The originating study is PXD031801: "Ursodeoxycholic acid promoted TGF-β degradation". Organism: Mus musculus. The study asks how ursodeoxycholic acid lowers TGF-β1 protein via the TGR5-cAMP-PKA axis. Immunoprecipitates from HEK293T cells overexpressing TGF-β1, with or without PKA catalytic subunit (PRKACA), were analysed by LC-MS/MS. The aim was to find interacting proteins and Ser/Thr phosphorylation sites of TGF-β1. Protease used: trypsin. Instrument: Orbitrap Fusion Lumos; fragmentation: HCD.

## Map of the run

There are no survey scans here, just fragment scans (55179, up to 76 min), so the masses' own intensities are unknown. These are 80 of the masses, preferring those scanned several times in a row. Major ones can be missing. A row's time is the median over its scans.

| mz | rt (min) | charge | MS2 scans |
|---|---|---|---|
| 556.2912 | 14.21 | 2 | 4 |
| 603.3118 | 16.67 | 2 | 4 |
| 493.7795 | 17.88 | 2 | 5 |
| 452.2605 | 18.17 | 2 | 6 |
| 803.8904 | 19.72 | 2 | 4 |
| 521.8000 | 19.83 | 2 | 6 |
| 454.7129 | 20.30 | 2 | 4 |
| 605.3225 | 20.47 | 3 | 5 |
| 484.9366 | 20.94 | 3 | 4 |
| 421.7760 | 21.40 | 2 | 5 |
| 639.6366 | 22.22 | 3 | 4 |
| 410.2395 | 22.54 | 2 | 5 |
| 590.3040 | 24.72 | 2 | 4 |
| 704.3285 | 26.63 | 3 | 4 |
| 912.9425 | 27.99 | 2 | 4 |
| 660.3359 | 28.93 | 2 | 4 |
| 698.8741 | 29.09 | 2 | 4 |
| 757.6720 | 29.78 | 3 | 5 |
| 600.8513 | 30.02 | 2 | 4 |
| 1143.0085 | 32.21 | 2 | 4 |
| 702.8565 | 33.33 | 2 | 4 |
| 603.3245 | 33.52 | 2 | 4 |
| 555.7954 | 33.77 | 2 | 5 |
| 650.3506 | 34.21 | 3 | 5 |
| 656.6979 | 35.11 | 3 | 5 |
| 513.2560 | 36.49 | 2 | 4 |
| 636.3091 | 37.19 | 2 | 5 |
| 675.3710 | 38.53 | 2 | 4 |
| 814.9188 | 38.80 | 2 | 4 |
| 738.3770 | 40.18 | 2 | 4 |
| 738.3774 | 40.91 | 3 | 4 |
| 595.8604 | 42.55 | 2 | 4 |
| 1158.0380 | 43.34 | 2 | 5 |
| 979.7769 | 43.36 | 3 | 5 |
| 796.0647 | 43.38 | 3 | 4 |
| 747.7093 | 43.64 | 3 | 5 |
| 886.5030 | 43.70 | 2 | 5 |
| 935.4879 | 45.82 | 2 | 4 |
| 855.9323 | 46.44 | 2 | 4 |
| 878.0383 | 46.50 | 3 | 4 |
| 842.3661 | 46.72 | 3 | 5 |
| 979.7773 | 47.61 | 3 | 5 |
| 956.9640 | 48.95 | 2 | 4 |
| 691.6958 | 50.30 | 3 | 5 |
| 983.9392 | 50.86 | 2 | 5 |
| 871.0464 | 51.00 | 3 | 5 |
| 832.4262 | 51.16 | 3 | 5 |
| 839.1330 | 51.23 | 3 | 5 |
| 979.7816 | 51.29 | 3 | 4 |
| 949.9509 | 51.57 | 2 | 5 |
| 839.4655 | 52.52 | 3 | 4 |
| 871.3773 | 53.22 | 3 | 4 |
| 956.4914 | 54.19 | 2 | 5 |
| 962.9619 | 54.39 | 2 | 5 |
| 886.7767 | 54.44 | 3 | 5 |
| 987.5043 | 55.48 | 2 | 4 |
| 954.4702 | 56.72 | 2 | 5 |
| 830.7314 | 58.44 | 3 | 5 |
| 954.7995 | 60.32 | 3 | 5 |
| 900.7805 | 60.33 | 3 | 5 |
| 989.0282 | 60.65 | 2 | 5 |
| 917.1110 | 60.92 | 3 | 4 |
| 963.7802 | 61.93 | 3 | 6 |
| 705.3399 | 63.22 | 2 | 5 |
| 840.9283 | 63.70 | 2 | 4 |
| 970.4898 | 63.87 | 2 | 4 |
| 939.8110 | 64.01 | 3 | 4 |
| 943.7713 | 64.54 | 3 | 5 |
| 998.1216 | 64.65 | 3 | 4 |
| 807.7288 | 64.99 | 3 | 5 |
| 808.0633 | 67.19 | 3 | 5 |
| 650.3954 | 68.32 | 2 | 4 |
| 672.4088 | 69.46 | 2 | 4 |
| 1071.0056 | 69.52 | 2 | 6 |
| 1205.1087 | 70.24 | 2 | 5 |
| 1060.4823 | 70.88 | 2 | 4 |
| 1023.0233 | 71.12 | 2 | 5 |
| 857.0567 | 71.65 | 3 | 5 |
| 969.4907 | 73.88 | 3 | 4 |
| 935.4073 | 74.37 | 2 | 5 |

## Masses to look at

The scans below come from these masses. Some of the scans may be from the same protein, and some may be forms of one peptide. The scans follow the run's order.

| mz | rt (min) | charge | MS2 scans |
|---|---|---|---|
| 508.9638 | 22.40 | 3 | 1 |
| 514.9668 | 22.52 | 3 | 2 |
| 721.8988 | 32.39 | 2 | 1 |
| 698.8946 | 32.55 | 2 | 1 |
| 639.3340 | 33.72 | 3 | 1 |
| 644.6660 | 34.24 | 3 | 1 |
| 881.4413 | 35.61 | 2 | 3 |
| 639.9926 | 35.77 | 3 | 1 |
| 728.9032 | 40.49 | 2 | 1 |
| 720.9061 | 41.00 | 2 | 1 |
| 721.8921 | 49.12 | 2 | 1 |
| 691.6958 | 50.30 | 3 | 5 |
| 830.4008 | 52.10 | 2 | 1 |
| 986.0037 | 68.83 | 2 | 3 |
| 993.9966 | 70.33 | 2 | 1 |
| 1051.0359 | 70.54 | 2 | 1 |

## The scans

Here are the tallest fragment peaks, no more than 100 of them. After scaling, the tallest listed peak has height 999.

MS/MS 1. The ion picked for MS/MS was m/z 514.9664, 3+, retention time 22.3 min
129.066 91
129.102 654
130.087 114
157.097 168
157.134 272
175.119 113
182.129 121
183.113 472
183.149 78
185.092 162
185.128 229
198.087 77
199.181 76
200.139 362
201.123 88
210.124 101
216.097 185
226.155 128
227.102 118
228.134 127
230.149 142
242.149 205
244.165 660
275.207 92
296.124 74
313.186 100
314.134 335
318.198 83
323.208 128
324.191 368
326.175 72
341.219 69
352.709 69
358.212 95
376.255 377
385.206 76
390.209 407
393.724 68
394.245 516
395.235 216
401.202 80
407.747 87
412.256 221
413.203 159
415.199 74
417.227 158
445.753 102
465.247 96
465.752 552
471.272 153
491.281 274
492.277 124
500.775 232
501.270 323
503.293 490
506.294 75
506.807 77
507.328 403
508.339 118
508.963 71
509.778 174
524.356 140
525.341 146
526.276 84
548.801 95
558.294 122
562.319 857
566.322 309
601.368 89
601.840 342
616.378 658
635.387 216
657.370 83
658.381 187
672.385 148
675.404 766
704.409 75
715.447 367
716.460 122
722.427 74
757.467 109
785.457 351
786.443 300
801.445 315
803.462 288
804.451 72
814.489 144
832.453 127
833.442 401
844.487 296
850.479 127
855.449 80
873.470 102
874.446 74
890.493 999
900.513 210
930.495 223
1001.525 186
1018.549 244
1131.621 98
Peptide matches:
1. QVLALQSQLADTKK (prob. 99%)
Fragment annotation:
ion	m/z
y8	890.493
y5	562.319
y6	675.404
y1-H2O	129.102
b4-H2O	394.245
b5-H2O	507.328
y3	376.255
b3-NH3	324.191
a2	200.139
y7-H2O	785.457
y11^2	601.840
y9-NH3^2	501.270
y10^2	566.322
y7-NH3	786.443
y7	803.462
y4	491.281
LA-CO internal	157.134
y9	1018.549
y9-H2O^2	500.775
LA internal	185.128
b4	412.256
b6-H2O	635.387
LQ internal	242.149
y12^2	658.381
y9-NH3	1001.525
QS internal	216.097
y9^2	509.778
b5	525.341
TK internal	230.149
b3-H2O	323.208
b8-H2O	850.479
b2	228.134
y1-NH3	130.087
y8^2	445.753
y8-NH3	873.470
b2-H2O	210.124
ALQ internal	313.186
y2	275.207
LADT internal	401.202
QS-H2O internal	198.087
b7-H2O	722.427
p-H2O^3	508.963
b3	341.219
y7-NH3^2	393.724
Probably mixed in: SPEVLLGSAR (2+), giving y1 175.119, b2 185.092, b3 314.134, y4 390.209, b4 413.203, y5 503.293, y6 616.378, y7 715.447, y8 844.487

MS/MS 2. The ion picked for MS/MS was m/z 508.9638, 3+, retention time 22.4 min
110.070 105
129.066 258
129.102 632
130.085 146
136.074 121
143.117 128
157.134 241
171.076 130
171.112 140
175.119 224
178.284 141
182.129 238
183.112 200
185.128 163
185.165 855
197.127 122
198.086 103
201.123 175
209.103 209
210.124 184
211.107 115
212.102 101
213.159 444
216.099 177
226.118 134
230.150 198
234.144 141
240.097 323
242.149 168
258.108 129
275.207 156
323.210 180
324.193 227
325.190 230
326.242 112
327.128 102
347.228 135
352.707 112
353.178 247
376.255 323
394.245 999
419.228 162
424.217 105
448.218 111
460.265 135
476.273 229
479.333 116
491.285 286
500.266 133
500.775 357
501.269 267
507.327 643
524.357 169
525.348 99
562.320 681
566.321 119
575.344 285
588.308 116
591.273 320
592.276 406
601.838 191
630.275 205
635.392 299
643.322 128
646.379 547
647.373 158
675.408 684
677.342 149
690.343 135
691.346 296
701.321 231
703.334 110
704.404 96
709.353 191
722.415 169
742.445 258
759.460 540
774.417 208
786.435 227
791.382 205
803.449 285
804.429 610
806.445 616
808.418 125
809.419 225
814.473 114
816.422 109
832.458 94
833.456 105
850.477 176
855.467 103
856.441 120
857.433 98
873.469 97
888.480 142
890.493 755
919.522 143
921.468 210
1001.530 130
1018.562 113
Peptide matches: no confident match

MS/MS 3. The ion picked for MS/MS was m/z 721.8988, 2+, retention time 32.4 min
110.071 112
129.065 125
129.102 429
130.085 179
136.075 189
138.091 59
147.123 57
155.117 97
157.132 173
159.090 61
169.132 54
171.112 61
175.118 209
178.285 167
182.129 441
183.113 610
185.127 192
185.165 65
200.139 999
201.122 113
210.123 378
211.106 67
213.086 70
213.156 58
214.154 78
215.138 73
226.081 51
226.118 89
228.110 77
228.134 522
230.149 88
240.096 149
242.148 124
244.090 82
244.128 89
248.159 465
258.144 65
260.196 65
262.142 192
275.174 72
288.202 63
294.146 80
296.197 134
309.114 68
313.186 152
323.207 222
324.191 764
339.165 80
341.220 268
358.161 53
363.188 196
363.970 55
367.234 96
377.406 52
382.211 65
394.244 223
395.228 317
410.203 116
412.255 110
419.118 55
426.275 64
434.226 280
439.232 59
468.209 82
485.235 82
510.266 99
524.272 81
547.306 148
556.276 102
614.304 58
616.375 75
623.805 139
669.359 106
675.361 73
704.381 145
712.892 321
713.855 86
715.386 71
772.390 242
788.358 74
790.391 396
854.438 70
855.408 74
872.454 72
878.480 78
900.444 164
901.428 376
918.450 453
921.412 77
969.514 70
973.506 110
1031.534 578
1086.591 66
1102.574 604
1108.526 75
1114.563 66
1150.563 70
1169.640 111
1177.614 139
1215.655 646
Against scan 1, this peptide measures about 100.09 Da lighter. Shared peaks include that scan's b2, b3 and b4. Moved by the same mass: scan 1's y8 to 790.391 (y7 here), y9 to 918.450 (y8 here).
Peptide matches:
1. QVLALQS(+27.99)QLADTK (prob. 90%)
Fragment annotation:
ion	m/z
a2	200.139
b3-NH3	324.191
y11	1215.655
y10	1102.574
y9	1031.534
b2	228.134
y2	248.159
y8	918.450
y1-H2O	129.102
y7	790.391
b2-H2O	210.123
y8-NH3	901.428
p-H2O^2	712.892
b4-NH3	395.228
y4	434.226
b3	341.220
y7-H2O	772.390
b4-H2O	394.244
b3-H2O	323.207
y3	363.188
LA internal	185.127
y1-NH3	130.085
LA-CO internal	157.132
y8-H2O	900.444
ALQ internal	313.186
y5	547.306
b11-H2O	1177.614
LQ internal	242.148
b4	412.255
y2-H2O	230.149
QS(+27.99) internal	244.090
LQS(+27.99)Q internal	485.235
LQ-CO internal	214.154
b8-H2O	878.480
y6	675.361
b2-NH3	211.106
QS(+27.99)-H2O internal	226.081

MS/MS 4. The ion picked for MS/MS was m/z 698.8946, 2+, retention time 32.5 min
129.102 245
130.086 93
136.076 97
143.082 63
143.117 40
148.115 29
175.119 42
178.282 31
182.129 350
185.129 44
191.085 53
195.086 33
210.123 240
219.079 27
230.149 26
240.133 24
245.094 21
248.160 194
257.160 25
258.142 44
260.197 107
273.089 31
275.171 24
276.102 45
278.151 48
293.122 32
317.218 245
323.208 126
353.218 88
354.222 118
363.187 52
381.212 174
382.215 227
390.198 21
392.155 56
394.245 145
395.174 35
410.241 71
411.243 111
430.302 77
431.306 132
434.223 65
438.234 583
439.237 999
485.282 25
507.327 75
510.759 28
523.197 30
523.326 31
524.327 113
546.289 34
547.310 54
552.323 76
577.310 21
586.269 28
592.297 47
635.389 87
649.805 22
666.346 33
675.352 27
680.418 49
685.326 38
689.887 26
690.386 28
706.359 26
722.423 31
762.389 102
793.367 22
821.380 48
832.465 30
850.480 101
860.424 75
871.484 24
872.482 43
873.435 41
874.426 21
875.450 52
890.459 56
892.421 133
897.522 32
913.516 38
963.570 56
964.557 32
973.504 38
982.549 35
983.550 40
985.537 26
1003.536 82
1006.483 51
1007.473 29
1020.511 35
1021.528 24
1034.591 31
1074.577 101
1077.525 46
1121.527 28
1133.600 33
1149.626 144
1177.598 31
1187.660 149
Peptide matches: none found

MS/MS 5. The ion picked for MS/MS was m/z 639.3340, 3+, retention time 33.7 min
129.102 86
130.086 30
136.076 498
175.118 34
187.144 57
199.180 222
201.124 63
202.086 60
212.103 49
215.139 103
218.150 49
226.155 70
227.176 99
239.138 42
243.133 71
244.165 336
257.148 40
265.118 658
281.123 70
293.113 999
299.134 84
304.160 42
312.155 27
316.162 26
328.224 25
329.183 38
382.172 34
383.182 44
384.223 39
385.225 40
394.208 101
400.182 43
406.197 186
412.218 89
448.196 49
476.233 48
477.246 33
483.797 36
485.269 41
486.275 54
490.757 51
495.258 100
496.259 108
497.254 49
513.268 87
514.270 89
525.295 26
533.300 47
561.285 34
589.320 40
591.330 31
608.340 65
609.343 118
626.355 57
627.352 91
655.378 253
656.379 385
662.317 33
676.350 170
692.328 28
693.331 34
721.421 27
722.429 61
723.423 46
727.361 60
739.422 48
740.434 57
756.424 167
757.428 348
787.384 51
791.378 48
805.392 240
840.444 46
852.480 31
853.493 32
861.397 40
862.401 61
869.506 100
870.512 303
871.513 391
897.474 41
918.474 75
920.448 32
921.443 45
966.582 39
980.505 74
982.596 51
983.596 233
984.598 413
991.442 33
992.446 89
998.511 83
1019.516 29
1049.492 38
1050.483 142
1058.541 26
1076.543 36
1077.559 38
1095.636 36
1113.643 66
Peptide matches: not identified

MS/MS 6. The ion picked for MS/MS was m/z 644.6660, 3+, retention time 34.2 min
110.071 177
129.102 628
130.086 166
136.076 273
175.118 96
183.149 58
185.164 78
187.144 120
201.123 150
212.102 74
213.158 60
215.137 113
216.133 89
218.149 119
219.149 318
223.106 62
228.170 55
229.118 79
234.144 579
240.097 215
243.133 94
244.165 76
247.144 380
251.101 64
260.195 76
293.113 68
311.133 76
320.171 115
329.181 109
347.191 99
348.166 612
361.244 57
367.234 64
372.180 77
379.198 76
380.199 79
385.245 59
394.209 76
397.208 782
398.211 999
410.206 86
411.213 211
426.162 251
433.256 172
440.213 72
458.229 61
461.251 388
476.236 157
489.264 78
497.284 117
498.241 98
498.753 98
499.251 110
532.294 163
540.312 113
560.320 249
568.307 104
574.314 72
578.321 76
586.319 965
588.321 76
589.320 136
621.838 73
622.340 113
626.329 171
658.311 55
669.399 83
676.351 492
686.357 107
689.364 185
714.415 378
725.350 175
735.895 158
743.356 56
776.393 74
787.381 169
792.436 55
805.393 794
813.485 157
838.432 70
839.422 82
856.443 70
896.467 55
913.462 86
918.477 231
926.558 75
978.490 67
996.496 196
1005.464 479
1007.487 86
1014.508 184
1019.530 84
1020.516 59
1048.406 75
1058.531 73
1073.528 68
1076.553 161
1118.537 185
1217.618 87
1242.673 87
Peptide matches:
1. KK(+42.01)VDDDLGTIESLEEAK (prob. 45%)
2. (+42.01)-KKVDDDLGTIESLEEAK (prob. 25%)
3. K(+42.01)KVDDDLGTIESLEEAK (prob. 20%)
Same sequence; the site is what is uncertain.
Fragment annotation under the best match:
ion	m/z
y11-H2O^2	586.319
y7	805.393
y1-H2O	129.102
y6	676.351
y8	918.477
b9-H2O	996.496
b9	1014.508
b6-H2O	725.350
y7-H2O	787.381
y1-NH3	130.086
y10	1076.553
y4	476.236
y2-NH3	201.123
y5	589.320
y2	218.149
b9-NH3^2	499.251
y3-H2O	329.181
y3	347.191
b9-H2O^2	498.753
b8	913.462
y9	1019.530
b7-NH3	839.422
b6^2	372.180
y10-H2O	1058.531
b7-H2O	838.432
b7	856.443
y4-H2O	458.229
LGTI internal	385.245
b6	743.356

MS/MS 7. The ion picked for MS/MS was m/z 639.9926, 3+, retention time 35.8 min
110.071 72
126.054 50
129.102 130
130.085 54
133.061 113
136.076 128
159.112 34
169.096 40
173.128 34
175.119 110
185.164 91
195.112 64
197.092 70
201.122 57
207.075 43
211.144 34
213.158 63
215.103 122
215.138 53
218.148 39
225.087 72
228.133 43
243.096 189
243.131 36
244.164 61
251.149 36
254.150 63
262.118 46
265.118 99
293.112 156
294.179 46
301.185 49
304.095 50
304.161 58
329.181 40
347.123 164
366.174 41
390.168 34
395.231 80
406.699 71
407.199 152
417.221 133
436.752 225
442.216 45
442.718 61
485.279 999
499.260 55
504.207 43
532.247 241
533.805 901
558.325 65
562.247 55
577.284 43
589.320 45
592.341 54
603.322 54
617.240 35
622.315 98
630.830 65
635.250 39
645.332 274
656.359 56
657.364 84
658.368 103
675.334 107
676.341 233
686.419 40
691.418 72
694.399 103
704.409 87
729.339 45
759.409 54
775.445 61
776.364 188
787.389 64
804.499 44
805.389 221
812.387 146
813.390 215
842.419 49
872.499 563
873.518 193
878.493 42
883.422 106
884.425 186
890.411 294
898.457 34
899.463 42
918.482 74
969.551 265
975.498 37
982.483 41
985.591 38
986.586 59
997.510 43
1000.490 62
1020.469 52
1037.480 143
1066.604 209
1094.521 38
Peptide matches:
1. K(+27.99)KVDDDLGTIESLEEAK (prob. 20%)
2. KK(+27.99)VDDDLGTIESLEEAK (prob. 15%)
Same sequence; the site is what is uncertain.
Fragment annotation under the best match:
ion	m/z
y6	676.341
y7	805.389
a1	129.102
y8	918.482
y7-H2O	787.389
b9	1000.490
y2-NH3	201.122
y1-NH3	130.085
b7	842.419
y5	589.320
b6	729.339
b9-H2O	982.483
y3-H2O	329.181
y2	218.148

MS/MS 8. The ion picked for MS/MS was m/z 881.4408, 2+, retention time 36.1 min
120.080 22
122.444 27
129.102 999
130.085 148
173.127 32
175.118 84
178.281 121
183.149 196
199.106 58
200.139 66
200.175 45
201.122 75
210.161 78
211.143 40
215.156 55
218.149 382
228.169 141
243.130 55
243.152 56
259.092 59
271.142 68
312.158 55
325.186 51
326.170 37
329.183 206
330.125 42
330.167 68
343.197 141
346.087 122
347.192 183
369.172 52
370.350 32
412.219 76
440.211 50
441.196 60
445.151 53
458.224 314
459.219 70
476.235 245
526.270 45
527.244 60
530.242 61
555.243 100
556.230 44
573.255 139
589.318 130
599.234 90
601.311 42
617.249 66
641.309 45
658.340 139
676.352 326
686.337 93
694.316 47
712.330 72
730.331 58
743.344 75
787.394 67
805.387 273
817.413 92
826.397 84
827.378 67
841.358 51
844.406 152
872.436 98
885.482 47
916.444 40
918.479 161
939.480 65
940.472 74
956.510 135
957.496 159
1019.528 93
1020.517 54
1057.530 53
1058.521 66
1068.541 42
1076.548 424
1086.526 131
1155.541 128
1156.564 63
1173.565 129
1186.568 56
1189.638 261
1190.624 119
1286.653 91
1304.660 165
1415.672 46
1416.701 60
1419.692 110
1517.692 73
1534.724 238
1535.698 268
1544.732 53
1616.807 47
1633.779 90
Peptide matches:
1. KVDDDLGTIESLEEAK (prob. 99%)
Fragment annotation:
ion	m/z
y1-H2O	129.102
y10	1076.548
y2	218.149
y6	676.352
b4	458.224
y7	805.387
y11	1189.638
y4	476.235
y14	1534.724
y3-H2O	329.183
y3	347.192
y12	1304.660
y8	918.479
b9	957.496
b8	844.406
y1-NH3	130.085
b2	228.169
b3	343.197
b5	573.255
y6-H2O	658.340
b10	1086.526
y5	589.318
b11	1173.565
b11-H2O	1155.541
DDD internal	346.087
y13	1419.692
b5-H2O	555.243
p-H2O^2	872.436
b6	686.337
y9	1019.528
b12	1286.653
y15	1633.779
b8-H2O	826.397
b2-H2O	210.161
y2-NH3	201.122
b9-NH3	940.472
y14-NH3	1517.692
y3-NH3	330.167
b8-NH3	827.378
y7-H2O	787.394
y10-H2O	1058.521
y2-H2O	200.139
b9-H2O	939.480
b4-NH3	441.196
EE internal	259.092
b14	1544.732
b3-H2O	325.186
b4-H2O	440.211
b13	1415.672
a2	200.175
b5-NH3	556.230
b2-NH3	211.143
b3-NH3	326.170

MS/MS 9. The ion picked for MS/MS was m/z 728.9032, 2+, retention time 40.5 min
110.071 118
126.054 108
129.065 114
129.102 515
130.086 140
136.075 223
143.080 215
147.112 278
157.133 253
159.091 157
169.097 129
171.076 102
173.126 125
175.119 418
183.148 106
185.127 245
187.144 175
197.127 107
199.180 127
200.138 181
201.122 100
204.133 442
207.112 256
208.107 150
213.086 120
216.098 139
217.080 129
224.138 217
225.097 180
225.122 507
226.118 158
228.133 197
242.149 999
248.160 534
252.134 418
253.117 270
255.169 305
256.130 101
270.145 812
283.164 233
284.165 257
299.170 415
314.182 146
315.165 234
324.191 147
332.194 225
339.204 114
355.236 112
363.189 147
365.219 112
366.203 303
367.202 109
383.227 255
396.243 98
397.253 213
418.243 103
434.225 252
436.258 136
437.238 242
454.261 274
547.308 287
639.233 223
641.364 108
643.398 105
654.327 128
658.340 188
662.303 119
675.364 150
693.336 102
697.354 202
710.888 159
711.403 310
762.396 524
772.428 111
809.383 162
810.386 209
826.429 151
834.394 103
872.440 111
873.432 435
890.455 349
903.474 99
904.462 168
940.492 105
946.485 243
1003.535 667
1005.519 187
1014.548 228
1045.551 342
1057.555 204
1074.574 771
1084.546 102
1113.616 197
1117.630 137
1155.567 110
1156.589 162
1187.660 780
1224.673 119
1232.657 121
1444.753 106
Peptide matches:
1. (+42.01)-QVLALQSQLADTK (prob. 35%)
Fragment annotation:
ion	m/z
a2	242.149
b2	270.145
y11	1187.660
y10	1074.574
y9	1003.535
y2	248.160
y7	762.396
y1-H2O	129.102
y8-NH3	873.432
b2-H2O	252.134
y8	890.455
b3-NH3	366.203
y5	547.308
y1	147.112
b4	454.261
b2-NH3	253.117
b3	383.227
LA-CO internal	157.133
y4	434.225
LA internal	185.127
b4-NH3	437.238
a1	143.080
y10-NH3	1057.555
y6-NH3	658.340
y6	675.364
y3	363.189
y1-NH3	130.086
QS internal	216.098
b4-H2O	436.258
DT internal	217.080
b3-H2O	365.219
a3	355.236
y8-H2O	872.440
b1	171.076

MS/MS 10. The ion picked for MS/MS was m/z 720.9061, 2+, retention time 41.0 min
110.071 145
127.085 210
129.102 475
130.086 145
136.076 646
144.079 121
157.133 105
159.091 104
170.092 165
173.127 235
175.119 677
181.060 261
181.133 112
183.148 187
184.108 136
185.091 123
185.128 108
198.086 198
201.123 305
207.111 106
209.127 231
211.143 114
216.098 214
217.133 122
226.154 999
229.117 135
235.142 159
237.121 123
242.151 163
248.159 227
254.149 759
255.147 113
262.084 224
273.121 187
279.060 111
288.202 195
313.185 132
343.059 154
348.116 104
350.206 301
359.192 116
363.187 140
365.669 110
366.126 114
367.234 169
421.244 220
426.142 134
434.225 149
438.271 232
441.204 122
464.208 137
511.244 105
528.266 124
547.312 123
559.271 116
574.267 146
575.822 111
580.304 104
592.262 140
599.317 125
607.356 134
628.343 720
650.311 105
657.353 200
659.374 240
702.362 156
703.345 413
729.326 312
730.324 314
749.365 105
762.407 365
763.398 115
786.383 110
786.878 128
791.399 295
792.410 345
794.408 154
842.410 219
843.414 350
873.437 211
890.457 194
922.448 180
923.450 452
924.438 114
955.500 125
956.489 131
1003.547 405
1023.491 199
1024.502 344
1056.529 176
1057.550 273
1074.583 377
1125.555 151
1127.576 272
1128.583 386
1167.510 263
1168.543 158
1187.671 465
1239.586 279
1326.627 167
Against scan 3, this peptide measures about 1.99 Da lighter. The peaks in common include that scan's y2, y3, y4 and y5.
Peptide matches:
1. (+26.02)-QVLALQSQLADTK (prob. 85%)
Fragment annotation:
ion	m/z
a2	226.154
b2	254.149
y1-H2O	129.102
y11	1187.671
y9	1003.547
y10	1074.583
y7	762.407
b3-NH3	350.206
y10-NH3	1057.550
b4	438.271
y2	248.159
b4-NH3	421.244
y8-NH3	873.437
a1	127.085
y6-H2O	657.353
y8	890.457
b3	367.234
y4	434.225
y1-NH3	130.086
y3	363.187
ALQ internal	313.185
b2-NH3	237.121
y5	547.312

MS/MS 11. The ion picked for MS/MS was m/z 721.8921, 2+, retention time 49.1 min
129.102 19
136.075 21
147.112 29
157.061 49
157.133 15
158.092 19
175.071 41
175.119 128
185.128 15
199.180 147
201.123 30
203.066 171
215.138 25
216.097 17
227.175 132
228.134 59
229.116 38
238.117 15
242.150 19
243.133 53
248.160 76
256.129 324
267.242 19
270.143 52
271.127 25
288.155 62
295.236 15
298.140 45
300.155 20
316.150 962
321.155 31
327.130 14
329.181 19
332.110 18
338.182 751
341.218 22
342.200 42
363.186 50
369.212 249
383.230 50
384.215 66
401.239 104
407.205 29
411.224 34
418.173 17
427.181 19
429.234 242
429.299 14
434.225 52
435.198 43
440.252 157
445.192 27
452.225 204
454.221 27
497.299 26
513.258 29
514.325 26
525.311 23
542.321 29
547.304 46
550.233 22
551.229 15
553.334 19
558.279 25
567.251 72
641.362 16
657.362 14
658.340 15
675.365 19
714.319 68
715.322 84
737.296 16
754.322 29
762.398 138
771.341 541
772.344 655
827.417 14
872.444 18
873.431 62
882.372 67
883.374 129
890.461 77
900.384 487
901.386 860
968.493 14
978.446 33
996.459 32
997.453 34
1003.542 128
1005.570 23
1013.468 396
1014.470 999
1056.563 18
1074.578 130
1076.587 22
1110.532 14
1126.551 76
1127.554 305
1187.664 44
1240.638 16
Same precursor as scan 3, but 17 min later. A modification may sit on another residue here, which would move the fragments between the two sites. Shared peaks include scan 3's y2, y3, y4, y5 and y6.
Peptide matches:
1. (+27.99)-QVLALQSQLADTK (prob. 90%)
Fragment annotation:
ion	m/z
y6^2	338.182
b2	256.129
b3	369.212
b4	440.252
y7	762.398
y10	1074.578
y9	1003.542
y8	890.461
y2	248.160
y8-NH3	873.431
a2	228.134
y4	434.225
y3	363.186
b1	157.061
y5	547.304
y11	1187.664
y1	147.112
a3	341.218
LAD internal	300.155
y1-H2O	129.102
y6	675.365
b5	553.334
y6-H2O^2	329.181
y8-H2O	872.444
y10-H2O	1056.563
b2-H2O	238.117
y6-NH3	658.340
y6-H2O	657.362

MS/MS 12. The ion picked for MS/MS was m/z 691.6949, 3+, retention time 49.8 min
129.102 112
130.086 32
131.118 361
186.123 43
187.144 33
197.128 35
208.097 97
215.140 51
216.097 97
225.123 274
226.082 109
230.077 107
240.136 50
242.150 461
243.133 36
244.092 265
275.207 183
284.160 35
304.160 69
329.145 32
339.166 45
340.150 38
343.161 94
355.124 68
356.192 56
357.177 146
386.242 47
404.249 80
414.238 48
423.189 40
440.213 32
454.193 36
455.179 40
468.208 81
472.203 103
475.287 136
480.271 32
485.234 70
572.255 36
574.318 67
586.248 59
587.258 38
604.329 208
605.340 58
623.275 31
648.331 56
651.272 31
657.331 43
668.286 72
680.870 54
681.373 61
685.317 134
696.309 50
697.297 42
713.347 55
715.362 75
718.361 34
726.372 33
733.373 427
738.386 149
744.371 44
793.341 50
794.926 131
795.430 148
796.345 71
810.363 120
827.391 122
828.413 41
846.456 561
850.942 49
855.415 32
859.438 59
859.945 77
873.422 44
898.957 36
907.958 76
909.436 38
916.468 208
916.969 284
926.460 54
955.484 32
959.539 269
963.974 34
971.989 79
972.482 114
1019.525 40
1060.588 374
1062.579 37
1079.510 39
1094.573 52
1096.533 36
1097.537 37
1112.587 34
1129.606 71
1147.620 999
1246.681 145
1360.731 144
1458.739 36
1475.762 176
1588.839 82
Peptide matches:
1. LQNELDNVSTLLEEAEKK (prob. 99%)
Fragment annotation:
ion	m/z
y10	1147.620
y7	846.456
b2	242.150
y6	733.373
y9	1060.588
y16^2 isotope	916.969
b2-NH3	225.123
y8	959.539
NE internal	244.092
y5	604.329
y16^2	916.468
y2	275.207
y13	1475.762
y13^2	738.386
y14^2 isotope	795.430
NEL internal	357.177
y11	1246.681
y12	1360.731
y4	475.287
y14^2	794.926
b7	827.391
b7-NH3	810.363
y17-NH3^2 isotope	972.482
y1-H2O	129.102
NE-H2O internal	226.082
DN internal	230.077
NELD internal	472.203
NE-CO internal	216.097
LDN internal	343.161
y14	1588.839
b4-NH3	468.208
y3	404.249
y17-NH3^2	971.989
y15^2 isotope	859.945
y16-NH3^2	907.958
y6-H2O	715.362
y10-H2O	1129.606
b4	485.234
y10^2	574.318
y12^2 isotope	681.373
y15^2	859.438
b3	356.192
b6	713.347
y12^2	680.870
b8	926.460
TL internal	215.140
y15-NH3^2	850.942
y3-H2O	386.242
b3-NH3	339.166
b8-NH3	909.436
b10-H2O isotope	1097.537
EL internal	243.133
y13-NH3	1458.739
b10-H2O	1096.533
TL-H2O internal	197.128
b17^2	963.974
TL-CO internal	187.144
y1-NH3	130.086
b17-NH3^2	955.484
y8^2	480.271
DNV internal	329.145

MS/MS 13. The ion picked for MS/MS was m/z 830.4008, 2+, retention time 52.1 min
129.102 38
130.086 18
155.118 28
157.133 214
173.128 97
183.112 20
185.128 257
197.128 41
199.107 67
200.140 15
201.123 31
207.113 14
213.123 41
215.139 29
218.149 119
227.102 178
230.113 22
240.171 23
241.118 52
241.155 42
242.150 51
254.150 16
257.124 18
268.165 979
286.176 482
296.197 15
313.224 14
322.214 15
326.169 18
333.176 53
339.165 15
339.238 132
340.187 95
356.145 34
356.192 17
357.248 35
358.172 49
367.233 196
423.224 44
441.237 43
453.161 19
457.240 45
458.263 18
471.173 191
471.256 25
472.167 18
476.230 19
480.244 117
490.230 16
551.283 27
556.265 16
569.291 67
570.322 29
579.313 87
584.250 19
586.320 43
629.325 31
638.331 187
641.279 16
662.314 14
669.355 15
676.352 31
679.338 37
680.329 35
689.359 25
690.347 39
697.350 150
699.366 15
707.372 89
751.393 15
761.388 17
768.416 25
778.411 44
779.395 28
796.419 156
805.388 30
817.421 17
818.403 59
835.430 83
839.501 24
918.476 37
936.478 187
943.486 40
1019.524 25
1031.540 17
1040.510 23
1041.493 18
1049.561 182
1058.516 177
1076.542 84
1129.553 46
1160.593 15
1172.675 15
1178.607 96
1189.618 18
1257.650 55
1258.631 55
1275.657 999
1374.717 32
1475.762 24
Peptide matches:
1. (+26.02)-VDDDLGTIESLEEAK (prob. 40%)
Fragment annotation:
ion	m/z
b4	471.173
y2	218.149
y10	1076.542
b2	241.118
y11-H2O^2	586.320
a2	213.123
y1-H2O	129.102
y8	918.476
b3	356.145
y2-NH3	201.123
y6	676.352
y7	805.388
y9	1019.524
b5	584.250
y4	476.230
b4-H2O	453.161
y11	1189.618
y1-NH3	130.086
b6	641.279
y2-H2O	200.140

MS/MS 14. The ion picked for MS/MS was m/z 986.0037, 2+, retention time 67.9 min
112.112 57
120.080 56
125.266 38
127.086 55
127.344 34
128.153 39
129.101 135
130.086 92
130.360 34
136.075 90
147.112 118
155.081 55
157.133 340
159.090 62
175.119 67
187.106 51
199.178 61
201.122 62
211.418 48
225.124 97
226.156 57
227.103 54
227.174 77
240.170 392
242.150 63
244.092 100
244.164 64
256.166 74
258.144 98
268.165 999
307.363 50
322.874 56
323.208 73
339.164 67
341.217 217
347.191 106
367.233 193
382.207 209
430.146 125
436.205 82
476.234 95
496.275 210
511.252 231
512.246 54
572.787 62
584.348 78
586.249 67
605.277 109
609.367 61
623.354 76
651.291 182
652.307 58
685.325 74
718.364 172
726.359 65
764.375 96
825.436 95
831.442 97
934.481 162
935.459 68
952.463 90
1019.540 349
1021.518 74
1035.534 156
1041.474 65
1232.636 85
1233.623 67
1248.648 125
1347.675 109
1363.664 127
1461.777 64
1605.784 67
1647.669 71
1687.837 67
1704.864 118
Peptide matches:
1. (+26.02)-LQNELDNVSTLLEEAEK (prob. 85%)
Fragment annotation:
ion	m/z
b2	268.165
a2	240.170
y9	1019.540
b4	511.252
b3	382.207
y6	718.364
y1-H2O	129.101
y1	147.112
y12	1347.675
y5	605.277
y3	347.191
NE internal	244.092
y2-H2O	258.144
y7	831.442
y4	476.234
y1-NH3	130.086
b8	952.463
y11	1232.636
LL internal	227.174
b8-NH3	935.459
LL-CO internal	199.178
a1	112.112
VS internal	187.106

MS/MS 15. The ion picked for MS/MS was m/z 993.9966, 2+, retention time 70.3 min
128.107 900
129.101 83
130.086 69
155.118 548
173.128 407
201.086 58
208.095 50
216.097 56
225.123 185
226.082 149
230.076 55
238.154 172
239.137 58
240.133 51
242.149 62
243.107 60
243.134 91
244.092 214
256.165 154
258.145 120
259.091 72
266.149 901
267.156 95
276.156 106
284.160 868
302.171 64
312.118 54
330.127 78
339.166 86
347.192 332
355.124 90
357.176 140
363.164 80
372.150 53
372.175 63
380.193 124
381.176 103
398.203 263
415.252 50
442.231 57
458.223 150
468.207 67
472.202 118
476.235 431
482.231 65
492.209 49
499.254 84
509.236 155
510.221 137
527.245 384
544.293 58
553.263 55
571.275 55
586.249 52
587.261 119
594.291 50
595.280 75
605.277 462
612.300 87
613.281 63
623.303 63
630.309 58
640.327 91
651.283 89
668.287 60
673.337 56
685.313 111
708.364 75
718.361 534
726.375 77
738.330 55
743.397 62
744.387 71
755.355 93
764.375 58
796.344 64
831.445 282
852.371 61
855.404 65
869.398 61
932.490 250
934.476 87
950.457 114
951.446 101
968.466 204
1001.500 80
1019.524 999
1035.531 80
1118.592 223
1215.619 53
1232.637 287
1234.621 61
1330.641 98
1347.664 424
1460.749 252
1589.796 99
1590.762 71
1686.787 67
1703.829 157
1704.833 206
Peptide matches: no reliable match

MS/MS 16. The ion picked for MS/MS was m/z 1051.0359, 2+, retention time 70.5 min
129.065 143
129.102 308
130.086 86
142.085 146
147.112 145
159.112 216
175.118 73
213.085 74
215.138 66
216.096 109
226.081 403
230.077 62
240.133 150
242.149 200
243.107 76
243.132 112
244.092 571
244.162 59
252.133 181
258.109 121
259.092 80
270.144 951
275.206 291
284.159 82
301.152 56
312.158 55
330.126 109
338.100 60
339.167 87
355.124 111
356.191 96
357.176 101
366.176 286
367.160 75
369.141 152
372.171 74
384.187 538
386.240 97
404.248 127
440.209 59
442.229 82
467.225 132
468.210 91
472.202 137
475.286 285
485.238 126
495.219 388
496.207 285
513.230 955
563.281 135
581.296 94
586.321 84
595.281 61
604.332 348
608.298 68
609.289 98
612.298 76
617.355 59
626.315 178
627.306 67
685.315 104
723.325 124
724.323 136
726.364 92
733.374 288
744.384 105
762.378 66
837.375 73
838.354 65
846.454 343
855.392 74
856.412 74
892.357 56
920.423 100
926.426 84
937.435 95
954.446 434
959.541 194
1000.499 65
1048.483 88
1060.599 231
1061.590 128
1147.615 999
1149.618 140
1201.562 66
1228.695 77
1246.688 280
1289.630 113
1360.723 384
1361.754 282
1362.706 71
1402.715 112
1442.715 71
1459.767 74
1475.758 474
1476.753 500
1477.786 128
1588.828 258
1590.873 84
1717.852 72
Peptide matches:
1. (+27.99)-LQNELDNVSTLLEEAEKK (prob. 30%)
Fragment annotation:
ion	m/z
y10	1147.615
b4	513.230
b2	270.144
NE internal	244.092
b3	384.187
y13 isotope	1476.753
y13	1475.758
b8	954.446
NE-H2O internal	226.081
b4-H2O	495.219
y12	1360.723
y5	604.332
y7	846.454
y1-H2O	129.102
y2	275.206
y6	733.374
b3-H2O	366.176
y4	475.286
b4-NH3	496.207
y11	1246.688
y14	1588.828
y9	1060.599
a2	242.149
y8	959.541
b2-H2O	252.133
b5	626.315
b1	142.085
y1	147.112
NELD internal	472.202
b6-NH3	724.323
y3	404.248
a4	485.238
b6-H2O	723.325
EL internal	243.132
NE-CO internal	216.096
EEA internal	330.126
NEL internal	357.176
b5-NH3	609.289
y3-H2O	386.240
a3	356.191
b8-NH3	937.435
NEL-H2O internal	339.167
y1-NH3	130.086
y5-H2O	586.321
LDNV internal	442.229
EE internal	259.092
y11-H2O	1228.695
QN internal	243.107
b3-NH3	367.160
b7	855.392
b7-H2O	837.375
y15	1717.852
b5-H2O	608.298
TL internal	215.138
b7-NH3	838.354
DN internal	230.077
NVS internal	301.152

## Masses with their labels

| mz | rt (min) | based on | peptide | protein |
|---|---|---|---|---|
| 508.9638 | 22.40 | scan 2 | unassigned | - |
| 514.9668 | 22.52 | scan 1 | QVLALQSQLADTKK | Myh10 |
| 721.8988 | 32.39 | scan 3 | QVLALQS(+27.99)QLADTK | Myh10 |
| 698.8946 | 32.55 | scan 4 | unassigned | - |
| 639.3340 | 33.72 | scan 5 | unassigned | - |
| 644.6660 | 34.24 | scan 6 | KK(+42.01)VDDDLGTIESLEEAK (site uncertain) | Myh10 |
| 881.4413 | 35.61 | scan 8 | KVDDDLGTIESLEEAK | Myh10 |
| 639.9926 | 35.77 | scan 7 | K(+27.99)KVDDDLGTIESLEEAK (only a guess) | Myh10, if the peptide is right |
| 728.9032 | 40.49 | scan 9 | (+42.01)-QVLALQSQLADTK (only a guess) | Myh10, if the peptide is right |
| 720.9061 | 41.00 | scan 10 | (+26.02)-QVLALQSQLADTK | Myh10 |
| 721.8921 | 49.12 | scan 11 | (+27.99)-QVLALQSQLADTK | Myh10 |
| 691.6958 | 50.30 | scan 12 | LQNELDNVSTLLEEAEKK | Myh10 |
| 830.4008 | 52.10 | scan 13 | (+26.02)-VDDDLGTIESLEEAK (only a guess) | Myh10, if the peptide is right |
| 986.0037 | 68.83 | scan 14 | (+26.02)-LQNELDNVSTLLEEAEK | Myh10 |
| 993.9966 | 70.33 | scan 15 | unassigned | - |
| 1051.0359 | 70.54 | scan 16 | (+27.99)-LQNELDNVSTLLEEAEKK (only a guess) | Myh10, if the peptide is right |

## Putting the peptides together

- Scans 1, 3, 6, 8, 10, 11, 12 and 14: 6 peptides of Myosin-10 (Myh10, Q61879). These scans cover residues 1285-1302 and 1365-1394 of its 1976 residues. Scans 7, 9, 13 and 16 may belong here too.